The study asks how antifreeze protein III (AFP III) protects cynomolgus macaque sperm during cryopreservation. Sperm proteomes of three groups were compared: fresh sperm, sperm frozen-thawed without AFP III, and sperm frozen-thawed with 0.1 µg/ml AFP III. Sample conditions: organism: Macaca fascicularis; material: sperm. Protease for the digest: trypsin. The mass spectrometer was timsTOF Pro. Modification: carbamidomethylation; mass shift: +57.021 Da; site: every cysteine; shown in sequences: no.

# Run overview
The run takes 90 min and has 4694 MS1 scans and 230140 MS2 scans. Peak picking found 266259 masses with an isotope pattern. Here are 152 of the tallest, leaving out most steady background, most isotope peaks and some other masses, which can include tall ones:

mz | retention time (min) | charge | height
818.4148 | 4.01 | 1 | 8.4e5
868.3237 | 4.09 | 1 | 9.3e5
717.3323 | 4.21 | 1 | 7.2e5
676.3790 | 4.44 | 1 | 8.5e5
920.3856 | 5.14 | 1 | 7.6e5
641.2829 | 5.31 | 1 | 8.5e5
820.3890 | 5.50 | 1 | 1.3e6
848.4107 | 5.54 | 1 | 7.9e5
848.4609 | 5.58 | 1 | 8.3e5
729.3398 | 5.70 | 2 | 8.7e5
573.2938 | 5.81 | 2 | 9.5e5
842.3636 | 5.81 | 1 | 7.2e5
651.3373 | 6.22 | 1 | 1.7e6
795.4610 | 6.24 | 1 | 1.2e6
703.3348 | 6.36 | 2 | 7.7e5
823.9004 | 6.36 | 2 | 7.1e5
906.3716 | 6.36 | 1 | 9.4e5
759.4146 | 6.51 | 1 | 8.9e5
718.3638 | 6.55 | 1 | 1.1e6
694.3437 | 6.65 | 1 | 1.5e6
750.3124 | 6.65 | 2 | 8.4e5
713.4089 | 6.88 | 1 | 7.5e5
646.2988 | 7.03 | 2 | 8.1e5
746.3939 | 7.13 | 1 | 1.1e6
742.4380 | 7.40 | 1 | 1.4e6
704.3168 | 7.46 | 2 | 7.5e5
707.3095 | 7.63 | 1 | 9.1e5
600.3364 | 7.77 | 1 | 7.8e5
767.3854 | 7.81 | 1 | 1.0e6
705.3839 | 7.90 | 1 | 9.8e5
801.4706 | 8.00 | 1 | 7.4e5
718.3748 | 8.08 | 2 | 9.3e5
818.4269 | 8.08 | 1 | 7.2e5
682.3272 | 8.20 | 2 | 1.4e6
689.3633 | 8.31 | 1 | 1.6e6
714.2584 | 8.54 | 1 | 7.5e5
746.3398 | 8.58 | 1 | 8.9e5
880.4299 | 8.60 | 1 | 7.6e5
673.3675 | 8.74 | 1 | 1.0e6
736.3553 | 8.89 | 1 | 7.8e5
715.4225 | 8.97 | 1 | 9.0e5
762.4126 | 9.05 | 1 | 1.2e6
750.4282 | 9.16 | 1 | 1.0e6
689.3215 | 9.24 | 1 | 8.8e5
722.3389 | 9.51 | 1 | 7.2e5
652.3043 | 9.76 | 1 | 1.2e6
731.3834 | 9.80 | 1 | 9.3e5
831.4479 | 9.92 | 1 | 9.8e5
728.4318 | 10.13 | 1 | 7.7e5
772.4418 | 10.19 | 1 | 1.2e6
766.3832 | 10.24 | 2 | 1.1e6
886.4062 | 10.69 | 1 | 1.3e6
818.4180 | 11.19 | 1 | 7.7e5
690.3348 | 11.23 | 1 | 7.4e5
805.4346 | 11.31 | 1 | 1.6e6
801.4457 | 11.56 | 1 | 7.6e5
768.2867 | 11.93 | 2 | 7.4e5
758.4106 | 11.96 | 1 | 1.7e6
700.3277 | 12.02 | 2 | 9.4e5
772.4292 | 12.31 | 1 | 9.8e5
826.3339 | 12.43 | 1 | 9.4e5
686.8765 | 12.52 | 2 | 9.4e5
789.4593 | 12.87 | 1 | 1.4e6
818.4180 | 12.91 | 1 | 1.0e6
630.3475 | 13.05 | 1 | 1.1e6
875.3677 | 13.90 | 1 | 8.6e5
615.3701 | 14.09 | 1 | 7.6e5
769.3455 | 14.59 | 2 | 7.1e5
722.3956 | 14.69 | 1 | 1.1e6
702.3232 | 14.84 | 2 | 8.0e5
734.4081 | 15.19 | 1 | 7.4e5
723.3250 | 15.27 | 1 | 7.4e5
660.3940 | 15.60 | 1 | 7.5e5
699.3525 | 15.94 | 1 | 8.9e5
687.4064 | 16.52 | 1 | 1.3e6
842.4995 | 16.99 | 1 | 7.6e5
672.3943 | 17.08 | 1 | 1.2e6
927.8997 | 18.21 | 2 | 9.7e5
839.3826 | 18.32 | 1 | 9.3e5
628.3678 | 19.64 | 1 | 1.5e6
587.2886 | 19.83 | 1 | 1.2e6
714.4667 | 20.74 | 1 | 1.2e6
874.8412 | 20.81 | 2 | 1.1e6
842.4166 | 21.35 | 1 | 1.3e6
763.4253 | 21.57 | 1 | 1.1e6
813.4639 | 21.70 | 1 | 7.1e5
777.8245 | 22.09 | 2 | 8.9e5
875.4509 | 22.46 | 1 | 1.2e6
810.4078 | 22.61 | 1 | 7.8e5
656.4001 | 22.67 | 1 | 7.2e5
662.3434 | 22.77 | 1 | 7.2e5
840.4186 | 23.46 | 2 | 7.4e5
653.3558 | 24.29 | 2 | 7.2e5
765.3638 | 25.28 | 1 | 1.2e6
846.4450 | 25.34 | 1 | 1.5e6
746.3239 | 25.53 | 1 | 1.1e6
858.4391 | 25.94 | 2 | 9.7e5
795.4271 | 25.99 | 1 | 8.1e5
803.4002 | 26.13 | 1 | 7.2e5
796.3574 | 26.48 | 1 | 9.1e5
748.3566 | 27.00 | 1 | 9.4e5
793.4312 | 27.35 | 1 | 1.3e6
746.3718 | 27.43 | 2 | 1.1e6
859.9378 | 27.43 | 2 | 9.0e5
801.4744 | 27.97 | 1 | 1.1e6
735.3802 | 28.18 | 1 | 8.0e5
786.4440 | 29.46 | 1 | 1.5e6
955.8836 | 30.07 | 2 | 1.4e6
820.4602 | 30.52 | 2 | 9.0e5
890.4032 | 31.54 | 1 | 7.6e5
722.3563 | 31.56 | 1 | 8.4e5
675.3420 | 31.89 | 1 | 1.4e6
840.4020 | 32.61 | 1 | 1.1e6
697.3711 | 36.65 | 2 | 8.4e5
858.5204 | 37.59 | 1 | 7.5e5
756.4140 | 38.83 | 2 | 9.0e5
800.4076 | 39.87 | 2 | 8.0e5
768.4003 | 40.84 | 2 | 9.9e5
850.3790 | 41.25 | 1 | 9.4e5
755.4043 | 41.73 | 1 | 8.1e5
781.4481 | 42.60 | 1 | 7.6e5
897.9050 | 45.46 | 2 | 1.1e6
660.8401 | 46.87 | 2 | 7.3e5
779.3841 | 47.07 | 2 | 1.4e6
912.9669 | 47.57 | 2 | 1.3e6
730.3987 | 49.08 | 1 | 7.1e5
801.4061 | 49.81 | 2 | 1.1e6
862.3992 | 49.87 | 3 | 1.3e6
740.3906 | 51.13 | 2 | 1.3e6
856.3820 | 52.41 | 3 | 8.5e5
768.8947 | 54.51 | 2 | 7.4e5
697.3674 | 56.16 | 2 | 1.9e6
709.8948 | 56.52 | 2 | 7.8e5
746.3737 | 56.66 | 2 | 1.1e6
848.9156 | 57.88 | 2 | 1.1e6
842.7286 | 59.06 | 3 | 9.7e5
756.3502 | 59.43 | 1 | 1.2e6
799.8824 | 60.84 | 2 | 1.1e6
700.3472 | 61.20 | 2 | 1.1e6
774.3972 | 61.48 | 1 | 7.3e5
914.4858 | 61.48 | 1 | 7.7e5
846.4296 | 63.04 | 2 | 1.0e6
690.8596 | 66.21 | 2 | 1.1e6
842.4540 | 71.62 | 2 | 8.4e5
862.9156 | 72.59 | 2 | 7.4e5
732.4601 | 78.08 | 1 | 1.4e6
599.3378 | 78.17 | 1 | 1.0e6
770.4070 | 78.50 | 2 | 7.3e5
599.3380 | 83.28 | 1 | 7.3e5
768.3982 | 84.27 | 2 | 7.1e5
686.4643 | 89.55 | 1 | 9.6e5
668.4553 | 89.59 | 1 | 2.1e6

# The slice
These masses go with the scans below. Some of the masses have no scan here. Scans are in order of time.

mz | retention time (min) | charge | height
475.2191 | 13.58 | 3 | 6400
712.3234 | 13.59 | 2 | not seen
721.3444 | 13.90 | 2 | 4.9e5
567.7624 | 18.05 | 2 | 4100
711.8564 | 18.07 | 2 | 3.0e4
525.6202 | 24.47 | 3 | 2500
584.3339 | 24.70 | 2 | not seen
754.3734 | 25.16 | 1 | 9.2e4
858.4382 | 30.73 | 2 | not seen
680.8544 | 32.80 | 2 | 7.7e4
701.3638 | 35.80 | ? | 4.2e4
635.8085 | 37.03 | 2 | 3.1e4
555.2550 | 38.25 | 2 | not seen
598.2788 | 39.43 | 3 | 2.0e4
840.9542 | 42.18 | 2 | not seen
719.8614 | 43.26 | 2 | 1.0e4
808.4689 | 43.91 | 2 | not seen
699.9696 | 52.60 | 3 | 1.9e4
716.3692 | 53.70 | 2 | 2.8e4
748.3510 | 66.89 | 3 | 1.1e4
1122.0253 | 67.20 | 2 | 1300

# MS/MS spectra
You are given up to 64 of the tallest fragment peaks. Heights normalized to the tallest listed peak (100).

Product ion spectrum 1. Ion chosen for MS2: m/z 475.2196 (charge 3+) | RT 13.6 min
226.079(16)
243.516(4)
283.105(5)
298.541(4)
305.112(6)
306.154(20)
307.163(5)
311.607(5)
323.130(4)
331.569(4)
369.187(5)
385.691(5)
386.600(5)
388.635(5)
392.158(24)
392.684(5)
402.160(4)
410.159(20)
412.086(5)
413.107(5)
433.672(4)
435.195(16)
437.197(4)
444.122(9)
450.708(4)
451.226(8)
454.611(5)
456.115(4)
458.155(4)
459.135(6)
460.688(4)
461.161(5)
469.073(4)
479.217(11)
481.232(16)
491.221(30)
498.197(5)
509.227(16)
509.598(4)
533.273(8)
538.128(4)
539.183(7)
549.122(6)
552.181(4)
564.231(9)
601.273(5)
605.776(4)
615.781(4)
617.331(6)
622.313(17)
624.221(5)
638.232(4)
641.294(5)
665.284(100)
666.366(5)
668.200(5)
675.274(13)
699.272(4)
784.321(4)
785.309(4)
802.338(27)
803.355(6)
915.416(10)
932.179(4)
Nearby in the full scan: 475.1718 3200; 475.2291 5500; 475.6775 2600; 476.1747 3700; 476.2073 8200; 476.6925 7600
Fragment annotation: y5 at 665.284, b5-H2O at 491.221, y6 at 802.338, b4 at 410.159, y2 at 306.154, b6 at 622.313, b2 at 226.079, y3 at 435.195, a5 at 481.232, b5 at 509.227, y7 at 915.416, y4 at 564.231, y6-H2O at 784.321, b3 at 323.130, y6-NH3 at 785.309
Peptide: QD[-18.0106]PSVLHTEEMR
ID confidence: 0.45
Alternative assignments: QDPS[-18.0106]VLHTEEMR (0.40)
The doubt is over which residue is modified.

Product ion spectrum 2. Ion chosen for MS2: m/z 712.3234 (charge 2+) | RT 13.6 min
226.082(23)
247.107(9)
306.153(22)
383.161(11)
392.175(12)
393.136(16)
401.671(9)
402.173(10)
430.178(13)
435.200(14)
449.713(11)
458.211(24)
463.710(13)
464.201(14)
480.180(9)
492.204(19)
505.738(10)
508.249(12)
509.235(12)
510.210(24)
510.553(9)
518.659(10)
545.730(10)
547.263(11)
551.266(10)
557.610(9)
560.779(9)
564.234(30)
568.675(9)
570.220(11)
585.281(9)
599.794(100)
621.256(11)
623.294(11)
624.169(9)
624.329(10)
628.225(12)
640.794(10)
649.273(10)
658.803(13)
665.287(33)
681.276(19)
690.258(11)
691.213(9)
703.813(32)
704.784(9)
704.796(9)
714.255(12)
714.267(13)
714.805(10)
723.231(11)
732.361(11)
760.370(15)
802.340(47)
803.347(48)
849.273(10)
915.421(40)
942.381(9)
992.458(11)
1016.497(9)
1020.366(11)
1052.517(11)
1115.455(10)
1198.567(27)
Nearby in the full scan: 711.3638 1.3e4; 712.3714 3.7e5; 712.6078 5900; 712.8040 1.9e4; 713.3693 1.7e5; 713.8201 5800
Fragment annotation: y10 2+ at 599.794, y6 13C at 803.347, y6 at 802.340, y7 at 915.421, y5 at 665.287, precursor-NH3 2+ at 703.813, y4 at 564.234, y10 at 1198.567, y7 2+ at 458.211, b2 at 226.082, y2 at 306.153, b5-NH3 at 492.204, b4-NH3 at 393.136, y3 at 435.200, b5 at 509.235, y7-NH3 2+ at 449.713, y9 2+ at 551.266, y6 2+ at 401.671
Peptide: QD[-18.0106]PSVLHTEEMR
ID confidence: 0.90

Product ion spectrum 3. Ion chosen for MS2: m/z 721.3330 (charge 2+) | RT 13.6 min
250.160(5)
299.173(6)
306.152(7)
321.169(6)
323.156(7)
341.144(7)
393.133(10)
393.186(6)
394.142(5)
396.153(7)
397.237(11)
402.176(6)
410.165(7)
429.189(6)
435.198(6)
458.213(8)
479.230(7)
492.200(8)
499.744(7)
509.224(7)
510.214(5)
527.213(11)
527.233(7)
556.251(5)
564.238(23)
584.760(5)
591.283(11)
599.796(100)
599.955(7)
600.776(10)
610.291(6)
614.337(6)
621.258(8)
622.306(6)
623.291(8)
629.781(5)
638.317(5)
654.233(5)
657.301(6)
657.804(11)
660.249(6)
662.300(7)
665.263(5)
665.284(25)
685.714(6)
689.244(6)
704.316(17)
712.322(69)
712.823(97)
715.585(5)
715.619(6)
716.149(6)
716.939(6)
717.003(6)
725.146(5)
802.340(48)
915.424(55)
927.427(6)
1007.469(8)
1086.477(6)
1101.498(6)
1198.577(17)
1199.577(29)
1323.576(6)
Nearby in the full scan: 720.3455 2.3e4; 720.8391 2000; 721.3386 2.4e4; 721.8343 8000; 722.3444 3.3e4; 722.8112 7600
Compared with scan 2, the neutral mass is about 18.02 Da heavier. Shared peaks include that scan's y3, y4, y5, y6, y7, y7 2+, y10 and y10 2+.
Fragment annotation: y10 2+ at 599.796, precursor-NH3 2+ at 712.823, precursor-H2O 2+ at 712.322, y7 at 915.424, y6 at 802.340, y5 at 665.284, y4 at 564.238, y10 at 1198.577, y10-NH3 2+ at 591.283, PSVL internal at 397.237, b6-NH3 at 623.291, b9 at 1007.469, y7 2+ at 458.213, b5-H2O at 509.224, b4-H2O at 410.165, b5 at 527.233, b3 at 341.144, y2 at 306.152, y3 at 435.198, y11 2+ at 657.301, b6-H2O at 622.306, b5-NH3 at 510.214
Peptide: QDPSVLHTEEMR
ID confidence: 0.99

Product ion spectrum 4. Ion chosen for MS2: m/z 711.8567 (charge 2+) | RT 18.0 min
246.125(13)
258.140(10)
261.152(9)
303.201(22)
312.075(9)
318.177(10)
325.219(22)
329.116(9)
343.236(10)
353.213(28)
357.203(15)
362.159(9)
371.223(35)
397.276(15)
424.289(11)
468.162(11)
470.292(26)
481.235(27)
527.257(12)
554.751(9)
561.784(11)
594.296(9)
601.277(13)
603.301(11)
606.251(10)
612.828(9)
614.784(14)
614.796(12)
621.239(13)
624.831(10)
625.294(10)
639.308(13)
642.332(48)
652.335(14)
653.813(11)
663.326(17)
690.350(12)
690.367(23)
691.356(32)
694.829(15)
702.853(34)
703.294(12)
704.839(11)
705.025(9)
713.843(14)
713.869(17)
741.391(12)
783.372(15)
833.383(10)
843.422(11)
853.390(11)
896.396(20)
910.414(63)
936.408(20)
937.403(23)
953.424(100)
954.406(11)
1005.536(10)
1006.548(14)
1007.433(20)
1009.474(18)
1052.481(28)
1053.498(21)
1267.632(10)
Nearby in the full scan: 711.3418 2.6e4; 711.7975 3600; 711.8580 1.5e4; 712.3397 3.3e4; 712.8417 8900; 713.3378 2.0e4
Fragment annotation: y8 at 953.424, b4 at 371.223, precursor-H2O 2+ at 702.853, y9 at 1052.481, b4-H2O at 353.213, y4 at 481.235, b5 at 470.292, y8-NH3 13C at 937.403, y8-NH3 at 936.408, y7 at 896.396, y5 at 652.335, y12-NH3 2+ at 653.813, b3 at 258.140, y3 at 318.177, y11-NH3 2+ at 625.294, y2 at 261.152
Peptide: VGTLVGEDK[+43.0058]YGNK
ID confidence: 0.90

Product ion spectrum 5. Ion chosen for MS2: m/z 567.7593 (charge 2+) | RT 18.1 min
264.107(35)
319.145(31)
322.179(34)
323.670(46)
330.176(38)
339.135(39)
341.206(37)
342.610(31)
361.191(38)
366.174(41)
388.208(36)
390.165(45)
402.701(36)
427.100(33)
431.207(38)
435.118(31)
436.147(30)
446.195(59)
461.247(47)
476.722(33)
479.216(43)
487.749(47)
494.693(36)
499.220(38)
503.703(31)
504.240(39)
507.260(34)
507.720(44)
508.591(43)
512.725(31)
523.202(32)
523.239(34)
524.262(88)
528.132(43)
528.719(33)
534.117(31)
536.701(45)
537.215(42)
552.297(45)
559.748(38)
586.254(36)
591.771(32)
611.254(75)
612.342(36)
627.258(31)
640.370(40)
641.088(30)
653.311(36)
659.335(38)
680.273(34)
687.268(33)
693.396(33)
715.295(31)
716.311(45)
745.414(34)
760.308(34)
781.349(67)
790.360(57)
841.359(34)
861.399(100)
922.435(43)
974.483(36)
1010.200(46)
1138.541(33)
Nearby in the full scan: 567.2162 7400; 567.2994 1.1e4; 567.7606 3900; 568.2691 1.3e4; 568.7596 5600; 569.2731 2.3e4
Fragment annotation: y7 at 861.399, y4 at 524.262, b5 at 611.254, y6 at 790.360, y8 2+ at 487.749, y7 2+ at 431.207, y5 at 653.311, y8 at 974.483, b7-H2O at 841.359
Peptide: CLAHEFTEK
ID confidence: 0.99

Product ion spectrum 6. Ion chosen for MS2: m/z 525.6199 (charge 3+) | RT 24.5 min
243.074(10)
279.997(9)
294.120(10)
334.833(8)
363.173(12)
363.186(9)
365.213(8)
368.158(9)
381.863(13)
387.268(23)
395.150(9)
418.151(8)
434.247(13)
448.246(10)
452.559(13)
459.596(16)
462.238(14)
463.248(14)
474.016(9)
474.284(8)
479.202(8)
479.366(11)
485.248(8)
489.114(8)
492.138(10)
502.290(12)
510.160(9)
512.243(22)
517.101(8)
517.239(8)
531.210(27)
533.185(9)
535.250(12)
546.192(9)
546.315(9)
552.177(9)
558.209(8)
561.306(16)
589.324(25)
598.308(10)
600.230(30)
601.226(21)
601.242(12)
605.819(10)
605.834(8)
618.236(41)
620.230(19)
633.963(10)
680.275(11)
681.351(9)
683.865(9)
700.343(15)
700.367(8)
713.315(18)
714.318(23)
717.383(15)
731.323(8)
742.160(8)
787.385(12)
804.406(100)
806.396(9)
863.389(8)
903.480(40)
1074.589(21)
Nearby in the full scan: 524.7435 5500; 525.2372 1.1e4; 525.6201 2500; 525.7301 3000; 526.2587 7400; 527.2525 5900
Fragment annotation: y7 at 804.406, y8 at 903.480, y5 at 589.324, y3 at 387.268, PGHAVV internal at 561.306, y6 at 717.383, PGHAV internal at 462.238, PGHA internal at 363.173, y7-NH3 at 787.385, y4 at 502.290, b10-NH3 2+ at 485.248, y6-NH3 at 700.367, SQSD internal at 418.151, b4 at 365.213, y11 2+ at 605.834
Peptide: PLPGHAVVSQSDVLR
ID confidence: 0.99

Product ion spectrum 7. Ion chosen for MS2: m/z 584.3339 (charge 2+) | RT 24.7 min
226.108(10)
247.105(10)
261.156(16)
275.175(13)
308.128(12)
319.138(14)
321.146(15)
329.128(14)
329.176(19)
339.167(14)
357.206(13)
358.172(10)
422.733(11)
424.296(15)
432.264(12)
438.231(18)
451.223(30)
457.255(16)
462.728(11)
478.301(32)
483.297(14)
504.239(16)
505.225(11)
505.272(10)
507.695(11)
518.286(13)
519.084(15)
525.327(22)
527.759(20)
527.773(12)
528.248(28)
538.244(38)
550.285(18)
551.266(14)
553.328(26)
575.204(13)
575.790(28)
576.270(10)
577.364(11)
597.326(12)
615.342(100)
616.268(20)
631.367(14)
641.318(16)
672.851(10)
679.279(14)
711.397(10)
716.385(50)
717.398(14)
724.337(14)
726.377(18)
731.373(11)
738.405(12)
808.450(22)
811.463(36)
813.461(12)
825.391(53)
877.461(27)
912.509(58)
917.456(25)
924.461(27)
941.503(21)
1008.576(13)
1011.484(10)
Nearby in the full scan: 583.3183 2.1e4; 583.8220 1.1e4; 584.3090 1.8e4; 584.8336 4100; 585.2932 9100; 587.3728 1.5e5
Fragment annotation: no assignments
Peptide: unknown

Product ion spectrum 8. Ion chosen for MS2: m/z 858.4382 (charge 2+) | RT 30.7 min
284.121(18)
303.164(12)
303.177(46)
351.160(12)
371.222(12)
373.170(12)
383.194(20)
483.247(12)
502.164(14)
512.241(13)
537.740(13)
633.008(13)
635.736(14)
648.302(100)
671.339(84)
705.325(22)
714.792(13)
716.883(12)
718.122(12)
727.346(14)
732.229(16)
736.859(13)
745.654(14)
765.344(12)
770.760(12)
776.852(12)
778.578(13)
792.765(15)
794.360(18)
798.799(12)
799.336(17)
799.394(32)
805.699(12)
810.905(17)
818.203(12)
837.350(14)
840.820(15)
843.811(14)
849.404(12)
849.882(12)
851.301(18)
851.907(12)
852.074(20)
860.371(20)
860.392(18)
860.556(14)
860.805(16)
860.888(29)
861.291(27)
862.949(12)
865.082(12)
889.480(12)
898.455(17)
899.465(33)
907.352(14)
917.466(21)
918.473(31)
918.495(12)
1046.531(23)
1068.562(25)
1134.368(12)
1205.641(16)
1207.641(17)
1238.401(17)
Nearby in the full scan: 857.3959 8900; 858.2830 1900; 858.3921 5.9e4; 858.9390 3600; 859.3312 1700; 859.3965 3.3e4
Fragment annotation: b6 at 648.302, y6 at 671.339, y2 at 303.177, b9-H2O at 899.465, y7 at 799.394, y10 at 1068.562, b7 at 705.325, b9 at 917.466, b4 at 383.194, b3 at 284.121, y8 at 898.455, y11 at 1205.641, y13 2+ at 716.883, a9 at 889.480
Peptide: PGEVQHGLVQPGVDQR
ID confidence: 0.99

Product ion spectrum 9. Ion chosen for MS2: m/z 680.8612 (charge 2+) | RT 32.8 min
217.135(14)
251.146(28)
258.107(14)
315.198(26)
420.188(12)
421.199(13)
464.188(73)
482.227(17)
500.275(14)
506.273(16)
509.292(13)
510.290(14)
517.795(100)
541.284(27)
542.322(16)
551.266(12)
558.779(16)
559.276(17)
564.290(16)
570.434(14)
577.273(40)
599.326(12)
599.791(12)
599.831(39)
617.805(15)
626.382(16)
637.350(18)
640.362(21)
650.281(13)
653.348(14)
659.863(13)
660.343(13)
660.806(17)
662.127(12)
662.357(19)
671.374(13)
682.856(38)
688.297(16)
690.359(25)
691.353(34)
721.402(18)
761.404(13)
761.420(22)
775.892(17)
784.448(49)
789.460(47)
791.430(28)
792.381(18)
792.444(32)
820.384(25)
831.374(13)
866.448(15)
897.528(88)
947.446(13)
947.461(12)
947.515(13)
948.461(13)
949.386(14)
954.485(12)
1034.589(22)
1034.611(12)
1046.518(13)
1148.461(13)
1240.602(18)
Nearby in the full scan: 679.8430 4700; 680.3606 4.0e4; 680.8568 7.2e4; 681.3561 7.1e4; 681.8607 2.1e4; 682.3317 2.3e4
Fragment annotation: y9 2+ at 517.795, y8 at 897.528, b3 at 464.188, y7 at 784.448, b4 at 577.273, y3 at 315.198, b5 at 690.359, y9 at 1034.589, a5 at 662.357, b9 2+ at 559.276, y5 at 542.322, y6-H2O at 653.348, b7 13C at 948.461, b8 at 1046.518, y9-NH3 2+ at 509.292, y6 at 671.374, y10 2+ at 599.326, b7 at 947.461
Peptide: YYHLLEQVAPK
ID confidence: 0.99

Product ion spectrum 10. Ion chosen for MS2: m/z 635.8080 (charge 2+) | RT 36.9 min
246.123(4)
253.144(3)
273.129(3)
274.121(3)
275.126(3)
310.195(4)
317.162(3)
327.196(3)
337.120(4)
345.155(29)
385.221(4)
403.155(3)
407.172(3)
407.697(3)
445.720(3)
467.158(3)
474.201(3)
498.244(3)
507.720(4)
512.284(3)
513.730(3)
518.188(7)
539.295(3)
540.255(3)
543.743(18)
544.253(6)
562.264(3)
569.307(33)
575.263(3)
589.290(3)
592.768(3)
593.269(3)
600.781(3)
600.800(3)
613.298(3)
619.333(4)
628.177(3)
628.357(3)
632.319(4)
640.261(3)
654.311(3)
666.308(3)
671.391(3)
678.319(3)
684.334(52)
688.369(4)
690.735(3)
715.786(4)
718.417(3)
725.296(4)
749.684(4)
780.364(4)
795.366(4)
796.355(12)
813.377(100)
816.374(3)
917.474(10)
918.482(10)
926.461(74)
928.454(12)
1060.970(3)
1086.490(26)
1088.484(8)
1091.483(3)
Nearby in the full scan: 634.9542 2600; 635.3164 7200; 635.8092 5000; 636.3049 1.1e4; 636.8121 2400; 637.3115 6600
Fragment annotation: y7 at 813.377, y8 at 926.461, y6 at 684.334, y5 at 569.307, b3 at 345.155, y9 at 1086.490, y9 2+ at 543.743, y7-NH3 at 796.355, CIED internal at 518.188, y7-H2O at 795.366, a3 at 317.162, y4 at 512.284
Peptide: ALCIEDGSIHR
ID confidence: 0.99

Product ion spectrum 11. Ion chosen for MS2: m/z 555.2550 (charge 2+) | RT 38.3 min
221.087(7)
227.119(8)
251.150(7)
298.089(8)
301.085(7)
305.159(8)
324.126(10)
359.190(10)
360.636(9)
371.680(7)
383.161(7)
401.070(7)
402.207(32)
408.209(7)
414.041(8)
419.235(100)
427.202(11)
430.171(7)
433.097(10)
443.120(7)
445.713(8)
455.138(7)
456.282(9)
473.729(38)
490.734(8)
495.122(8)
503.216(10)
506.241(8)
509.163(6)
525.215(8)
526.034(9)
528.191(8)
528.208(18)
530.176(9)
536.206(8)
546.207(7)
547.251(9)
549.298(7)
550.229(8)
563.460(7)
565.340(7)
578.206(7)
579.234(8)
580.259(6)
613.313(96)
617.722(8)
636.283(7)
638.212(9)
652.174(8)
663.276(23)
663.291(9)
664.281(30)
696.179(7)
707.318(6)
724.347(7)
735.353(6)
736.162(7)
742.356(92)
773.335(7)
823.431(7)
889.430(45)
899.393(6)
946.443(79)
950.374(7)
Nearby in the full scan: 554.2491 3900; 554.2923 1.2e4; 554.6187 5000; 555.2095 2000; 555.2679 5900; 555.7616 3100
Fragment annotation: y3 at 419.235, y5 at 613.313, y6 at 742.356, y8 at 946.443, y7 at 889.430, y8 2+ at 473.729, y3-NH3 at 402.207, EGH internal at 324.126, y2-NH3 at 305.159, b5-H2O at 536.206, y6-H2O at 724.347, b2 at 221.087, y6 2+ at 371.680
Peptide: YGFEGHPFR
ID confidence: 0.99

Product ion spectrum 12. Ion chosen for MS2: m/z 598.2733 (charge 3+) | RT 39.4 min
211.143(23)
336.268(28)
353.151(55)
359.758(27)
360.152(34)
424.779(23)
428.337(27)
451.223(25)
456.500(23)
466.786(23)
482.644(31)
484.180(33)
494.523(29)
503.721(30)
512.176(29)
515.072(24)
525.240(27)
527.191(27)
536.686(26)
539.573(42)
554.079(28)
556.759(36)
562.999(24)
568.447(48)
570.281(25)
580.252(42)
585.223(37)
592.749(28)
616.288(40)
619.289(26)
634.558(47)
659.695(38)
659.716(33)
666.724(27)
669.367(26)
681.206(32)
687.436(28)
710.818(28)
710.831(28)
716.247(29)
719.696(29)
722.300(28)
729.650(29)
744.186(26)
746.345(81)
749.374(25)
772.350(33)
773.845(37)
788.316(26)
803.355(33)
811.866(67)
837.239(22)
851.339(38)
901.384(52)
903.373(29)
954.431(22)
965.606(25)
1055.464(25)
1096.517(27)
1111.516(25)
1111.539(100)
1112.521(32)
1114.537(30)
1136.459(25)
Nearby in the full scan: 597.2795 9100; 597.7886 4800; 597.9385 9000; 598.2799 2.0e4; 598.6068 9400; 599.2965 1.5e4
Fragment annotation: y9 at 1111.539, y13 2+ at 746.345, y14 2+ at 811.866, y10-NH3 2+ at 616.288, y14-NH3 2+ at 803.355, y12 2+ at 710.831
Peptide: AVMADGHPLESDTFFR
ID confidence: 0.90

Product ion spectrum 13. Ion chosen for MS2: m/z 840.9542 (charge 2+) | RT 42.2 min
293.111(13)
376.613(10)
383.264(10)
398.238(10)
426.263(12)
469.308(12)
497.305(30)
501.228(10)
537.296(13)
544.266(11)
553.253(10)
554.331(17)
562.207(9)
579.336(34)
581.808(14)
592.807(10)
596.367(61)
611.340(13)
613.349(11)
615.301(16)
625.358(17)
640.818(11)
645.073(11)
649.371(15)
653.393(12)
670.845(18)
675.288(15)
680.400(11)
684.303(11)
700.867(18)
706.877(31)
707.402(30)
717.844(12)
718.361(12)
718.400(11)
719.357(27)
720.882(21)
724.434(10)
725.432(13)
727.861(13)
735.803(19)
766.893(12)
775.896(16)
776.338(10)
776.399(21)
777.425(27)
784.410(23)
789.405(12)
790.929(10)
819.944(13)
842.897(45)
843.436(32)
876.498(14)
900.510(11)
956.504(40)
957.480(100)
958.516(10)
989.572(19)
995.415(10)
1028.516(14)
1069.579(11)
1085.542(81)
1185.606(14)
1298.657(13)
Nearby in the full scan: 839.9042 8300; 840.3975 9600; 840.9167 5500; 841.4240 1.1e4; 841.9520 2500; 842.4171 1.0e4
Fragment annotation: y10 at 957.480, y12 at 1085.542, b6 at 596.367, b6-NH3 at 579.336, b5 at 497.305, b8-NH3 at 707.402, y11 at 1028.516, y14 at 1298.657, y8 at 789.405, a5 at 469.308, b7 at 653.393, y7 at 718.361, b4 at 383.264, AVIN internal at 398.238, b8 at 724.434, y13 2+ at 592.807
Peptide: VAVINVGAPAAGMNAAVR
ID confidence: 0.90

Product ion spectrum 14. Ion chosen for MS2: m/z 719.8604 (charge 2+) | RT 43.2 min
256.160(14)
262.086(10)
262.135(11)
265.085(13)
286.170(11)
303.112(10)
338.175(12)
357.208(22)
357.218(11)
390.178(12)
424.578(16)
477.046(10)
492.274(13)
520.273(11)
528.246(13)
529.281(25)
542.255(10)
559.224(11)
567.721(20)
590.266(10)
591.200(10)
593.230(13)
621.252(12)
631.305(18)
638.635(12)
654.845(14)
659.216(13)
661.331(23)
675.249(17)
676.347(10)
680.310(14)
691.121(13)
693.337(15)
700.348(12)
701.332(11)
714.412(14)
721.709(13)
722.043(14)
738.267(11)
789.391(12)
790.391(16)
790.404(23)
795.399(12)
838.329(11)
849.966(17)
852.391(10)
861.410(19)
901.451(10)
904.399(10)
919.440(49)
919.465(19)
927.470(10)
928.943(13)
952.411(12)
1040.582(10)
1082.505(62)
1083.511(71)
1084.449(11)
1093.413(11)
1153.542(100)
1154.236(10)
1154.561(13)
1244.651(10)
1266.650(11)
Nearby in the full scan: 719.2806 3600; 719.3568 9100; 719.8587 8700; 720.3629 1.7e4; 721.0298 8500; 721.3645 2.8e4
Fragment annotation: y10 at 1153.542, y9 13C at 1083.511, y9 at 1082.505, y7 at 790.404, y3-H2O at 357.208, y8 at 919.465, b6-H2O at 631.305, a5 at 492.274, y2 at 262.135, b5 at 520.273, b3 at 286.170, b4 at 357.218, y11 at 1266.650, y8-H2O at 901.451, ACA internal at 303.112
Peptide: TAIAYEACALIDK
ID confidence: 0.99

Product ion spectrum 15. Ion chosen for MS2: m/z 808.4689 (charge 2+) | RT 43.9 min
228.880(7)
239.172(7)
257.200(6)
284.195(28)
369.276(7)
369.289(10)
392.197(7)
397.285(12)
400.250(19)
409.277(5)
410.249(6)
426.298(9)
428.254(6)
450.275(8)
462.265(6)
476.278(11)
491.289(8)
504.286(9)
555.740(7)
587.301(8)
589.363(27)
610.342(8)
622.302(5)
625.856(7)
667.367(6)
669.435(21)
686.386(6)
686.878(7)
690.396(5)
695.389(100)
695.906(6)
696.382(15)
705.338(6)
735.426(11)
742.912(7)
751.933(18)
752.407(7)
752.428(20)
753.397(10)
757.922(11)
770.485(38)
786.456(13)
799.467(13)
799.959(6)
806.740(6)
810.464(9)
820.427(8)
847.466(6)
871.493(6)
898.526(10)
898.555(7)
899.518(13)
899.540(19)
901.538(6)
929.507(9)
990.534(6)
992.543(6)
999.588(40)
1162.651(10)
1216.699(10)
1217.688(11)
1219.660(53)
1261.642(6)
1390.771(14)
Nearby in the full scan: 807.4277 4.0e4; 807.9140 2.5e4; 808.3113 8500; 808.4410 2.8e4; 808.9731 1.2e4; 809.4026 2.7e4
Fragment annotation: y13 2+ at 695.389, y11 at 1219.660, y9 at 999.588, y7 at 770.485, b3 at 284.195, y6 at 669.435, y14 2+ 13C at 752.428, y4 at 400.250, y14 2+ at 751.933, precursor-H2O 2+ at 799.467, b4 at 397.285, b14 2+ at 735.426, y10 at 1162.651, b11 at 1216.699, b9-H2O at 929.507, y11 2+ at 610.342, y9-H2O 2+ at 491.289, y13-NH3 2+ at 686.878, y8 at 898.555, RPGV internal at 410.249, y13-H2O 2+ at 686.386, precursor-NH3 2+ at 799.959
Peptide: LIGLGYTQTLRPGVK
ID confidence: 0.99

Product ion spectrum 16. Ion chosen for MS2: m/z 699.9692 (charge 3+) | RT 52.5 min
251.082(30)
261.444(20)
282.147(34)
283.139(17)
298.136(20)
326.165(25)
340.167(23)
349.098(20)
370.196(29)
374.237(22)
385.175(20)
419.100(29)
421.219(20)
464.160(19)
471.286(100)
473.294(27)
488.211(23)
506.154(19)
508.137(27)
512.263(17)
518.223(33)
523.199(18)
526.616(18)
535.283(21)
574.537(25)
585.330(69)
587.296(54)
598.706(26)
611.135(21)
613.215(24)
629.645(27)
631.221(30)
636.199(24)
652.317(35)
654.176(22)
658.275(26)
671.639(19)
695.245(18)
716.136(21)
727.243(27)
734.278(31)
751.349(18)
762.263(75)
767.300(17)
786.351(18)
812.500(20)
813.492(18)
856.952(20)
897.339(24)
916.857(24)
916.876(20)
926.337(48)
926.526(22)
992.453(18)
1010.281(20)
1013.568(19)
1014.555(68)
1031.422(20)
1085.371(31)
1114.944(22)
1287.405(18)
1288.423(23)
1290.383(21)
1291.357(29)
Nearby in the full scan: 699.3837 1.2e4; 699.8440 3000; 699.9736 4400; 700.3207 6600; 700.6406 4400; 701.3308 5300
Fragment annotation: y4 at 471.286, b7 at 762.263, y5 at 585.330, y10 2+ at 587.296, b9 at 1085.371, b6 at 631.221, b6-H2O at 613.215, y8 at 926.526, y3 at 374.237, MCG internal at 349.098, y9 at 1013.568, b11 at 1287.405, b3 at 283.139
Peptide: APNMCGMYCSDLLNPNLK
ID confidence: 0.99

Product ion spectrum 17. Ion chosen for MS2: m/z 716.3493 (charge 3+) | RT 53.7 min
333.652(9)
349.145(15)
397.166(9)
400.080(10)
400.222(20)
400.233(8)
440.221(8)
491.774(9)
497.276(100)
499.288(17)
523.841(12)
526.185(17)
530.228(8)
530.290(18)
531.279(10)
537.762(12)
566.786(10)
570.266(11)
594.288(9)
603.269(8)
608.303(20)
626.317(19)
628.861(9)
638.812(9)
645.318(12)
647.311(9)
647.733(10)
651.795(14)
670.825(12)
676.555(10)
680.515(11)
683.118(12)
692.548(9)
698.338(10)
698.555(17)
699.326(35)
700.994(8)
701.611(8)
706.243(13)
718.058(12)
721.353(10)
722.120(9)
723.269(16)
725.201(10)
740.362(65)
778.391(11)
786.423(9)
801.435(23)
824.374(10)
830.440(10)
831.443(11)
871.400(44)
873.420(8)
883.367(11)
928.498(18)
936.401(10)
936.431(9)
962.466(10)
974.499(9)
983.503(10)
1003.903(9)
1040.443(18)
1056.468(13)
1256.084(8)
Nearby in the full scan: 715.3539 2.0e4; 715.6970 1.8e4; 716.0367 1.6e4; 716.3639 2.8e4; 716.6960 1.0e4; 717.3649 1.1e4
Fragment annotation: y5 at 497.276, y7 at 740.362, y8 at 871.400, b7-NH3 at 699.326, y6-H2O at 608.303, y6 at 626.317, b9 at 928.498, YGQ internal at 349.145, y10 at 1056.468, b10-NH3 2+ at 537.762, b6 at 645.318, b7-H2O at 698.338, b12 2+ at 638.812, y4 at 400.233
Peptide: DATSK[+43.0058]VALVYGQMNEPPGAR
ID confidence: 0.35

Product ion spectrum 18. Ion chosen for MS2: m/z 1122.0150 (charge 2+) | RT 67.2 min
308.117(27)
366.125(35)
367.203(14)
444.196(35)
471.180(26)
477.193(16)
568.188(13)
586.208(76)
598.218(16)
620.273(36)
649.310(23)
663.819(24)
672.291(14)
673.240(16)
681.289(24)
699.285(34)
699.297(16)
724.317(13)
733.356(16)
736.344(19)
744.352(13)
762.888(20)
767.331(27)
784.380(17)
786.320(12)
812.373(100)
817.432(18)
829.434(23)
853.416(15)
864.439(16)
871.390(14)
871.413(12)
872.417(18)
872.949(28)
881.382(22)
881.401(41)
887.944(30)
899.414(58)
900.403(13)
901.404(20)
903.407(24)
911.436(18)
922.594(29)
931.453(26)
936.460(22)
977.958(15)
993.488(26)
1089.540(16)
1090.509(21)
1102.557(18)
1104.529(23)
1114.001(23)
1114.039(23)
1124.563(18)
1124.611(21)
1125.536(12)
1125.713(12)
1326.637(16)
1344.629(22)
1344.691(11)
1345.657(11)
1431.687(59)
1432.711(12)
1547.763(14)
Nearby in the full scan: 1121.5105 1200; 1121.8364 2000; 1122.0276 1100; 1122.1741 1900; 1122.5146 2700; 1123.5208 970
Fragment annotation: b7 at 812.373, b5 at 586.208, y13 at 1431.687, b8 at 899.414, b8-H2O at 881.401, y5 at 620.273, YSD internal at 366.125, b4 at 471.180, b6-H2O at 681.289, y12-H2O 2+ at 663.819, y15 2+ at 829.434, y12 at 1344.629, a7 at 784.380, b6 at 699.297, y9 at 1089.540, y12-H2O at 1326.637, y6 at 733.356, a8 at 871.413
Peptide: GYYSDILSPGTLDQLGEVCR
ID confidence: 0.90

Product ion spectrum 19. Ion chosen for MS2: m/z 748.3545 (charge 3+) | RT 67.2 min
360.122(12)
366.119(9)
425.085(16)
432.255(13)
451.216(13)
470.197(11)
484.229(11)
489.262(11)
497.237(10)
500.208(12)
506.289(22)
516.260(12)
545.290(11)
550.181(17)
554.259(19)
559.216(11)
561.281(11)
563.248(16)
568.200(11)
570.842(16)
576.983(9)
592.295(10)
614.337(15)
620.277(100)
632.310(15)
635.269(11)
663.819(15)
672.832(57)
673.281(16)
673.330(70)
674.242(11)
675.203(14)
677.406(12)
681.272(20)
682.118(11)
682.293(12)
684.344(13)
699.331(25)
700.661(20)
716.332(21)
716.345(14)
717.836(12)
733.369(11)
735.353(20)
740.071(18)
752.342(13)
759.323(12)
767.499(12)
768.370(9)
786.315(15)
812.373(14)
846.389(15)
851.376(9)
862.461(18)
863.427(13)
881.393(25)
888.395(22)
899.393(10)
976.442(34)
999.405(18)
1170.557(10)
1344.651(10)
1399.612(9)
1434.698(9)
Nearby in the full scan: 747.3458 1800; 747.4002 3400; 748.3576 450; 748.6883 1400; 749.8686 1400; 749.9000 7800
The same neutral mass as scan 18, in a different charge state and at about the same time. Recurring here: that scan's b7, b8, y5, y6 and y12.
Fragment annotation: y5 at 620.277, y12 2+ 13C at 673.330, y12 2+ at 672.832, y8 at 976.442, b8-H2O at 881.393, y6-NH3 at 716.332, b6-H2O at 681.272, y4 at 563.248, y12-H2O 2+ at 663.819, b7 at 812.373, y13 2+ at 716.345, b5-H2O at 568.200, y6 at 733.369, y12 at 1344.651, b8 at 899.393
Peptide: GYYSDILSPGTLDQLGEVCR
ID confidence: 0.90

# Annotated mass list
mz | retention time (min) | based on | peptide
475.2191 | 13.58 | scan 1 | QD[-18.0106]PSVLHTEEMR (site uncertain)
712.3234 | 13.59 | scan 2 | QD[-18.0106]PSVLHTEEMR
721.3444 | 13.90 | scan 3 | QDPSVLHTEEMR
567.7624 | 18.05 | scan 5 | CLAHEFTEK
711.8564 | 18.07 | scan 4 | VGTLVGEDK[+43.0058]YGNK
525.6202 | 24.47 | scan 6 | PLPGHAVVSQSDVLR
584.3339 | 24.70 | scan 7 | unknown
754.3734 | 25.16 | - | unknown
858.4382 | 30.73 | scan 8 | PGEVQHGLVQPGVDQR
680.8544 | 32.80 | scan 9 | YYHLLEQVAPK
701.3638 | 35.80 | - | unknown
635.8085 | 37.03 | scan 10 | ALCIEDGSIHR
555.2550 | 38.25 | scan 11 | YGFEGHPFR
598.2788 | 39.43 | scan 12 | AVMADGHPLESDTFFR
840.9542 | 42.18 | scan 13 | VAVINVGAPAAGMNAAVR
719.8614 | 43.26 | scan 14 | TAIAYEACALIDK
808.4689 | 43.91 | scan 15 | LIGLGYTQTLRPGVK
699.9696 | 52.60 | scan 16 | APNMCGMYCSDLLNPNLK
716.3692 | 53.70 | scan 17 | DATSK[+43.0058]VALVYGQMNEPPGAR (only a guess)
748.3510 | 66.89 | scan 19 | GYYSDILSPGTLDQLGEVCR
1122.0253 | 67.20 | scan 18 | GYYSDILSPGTLDQLGEVCR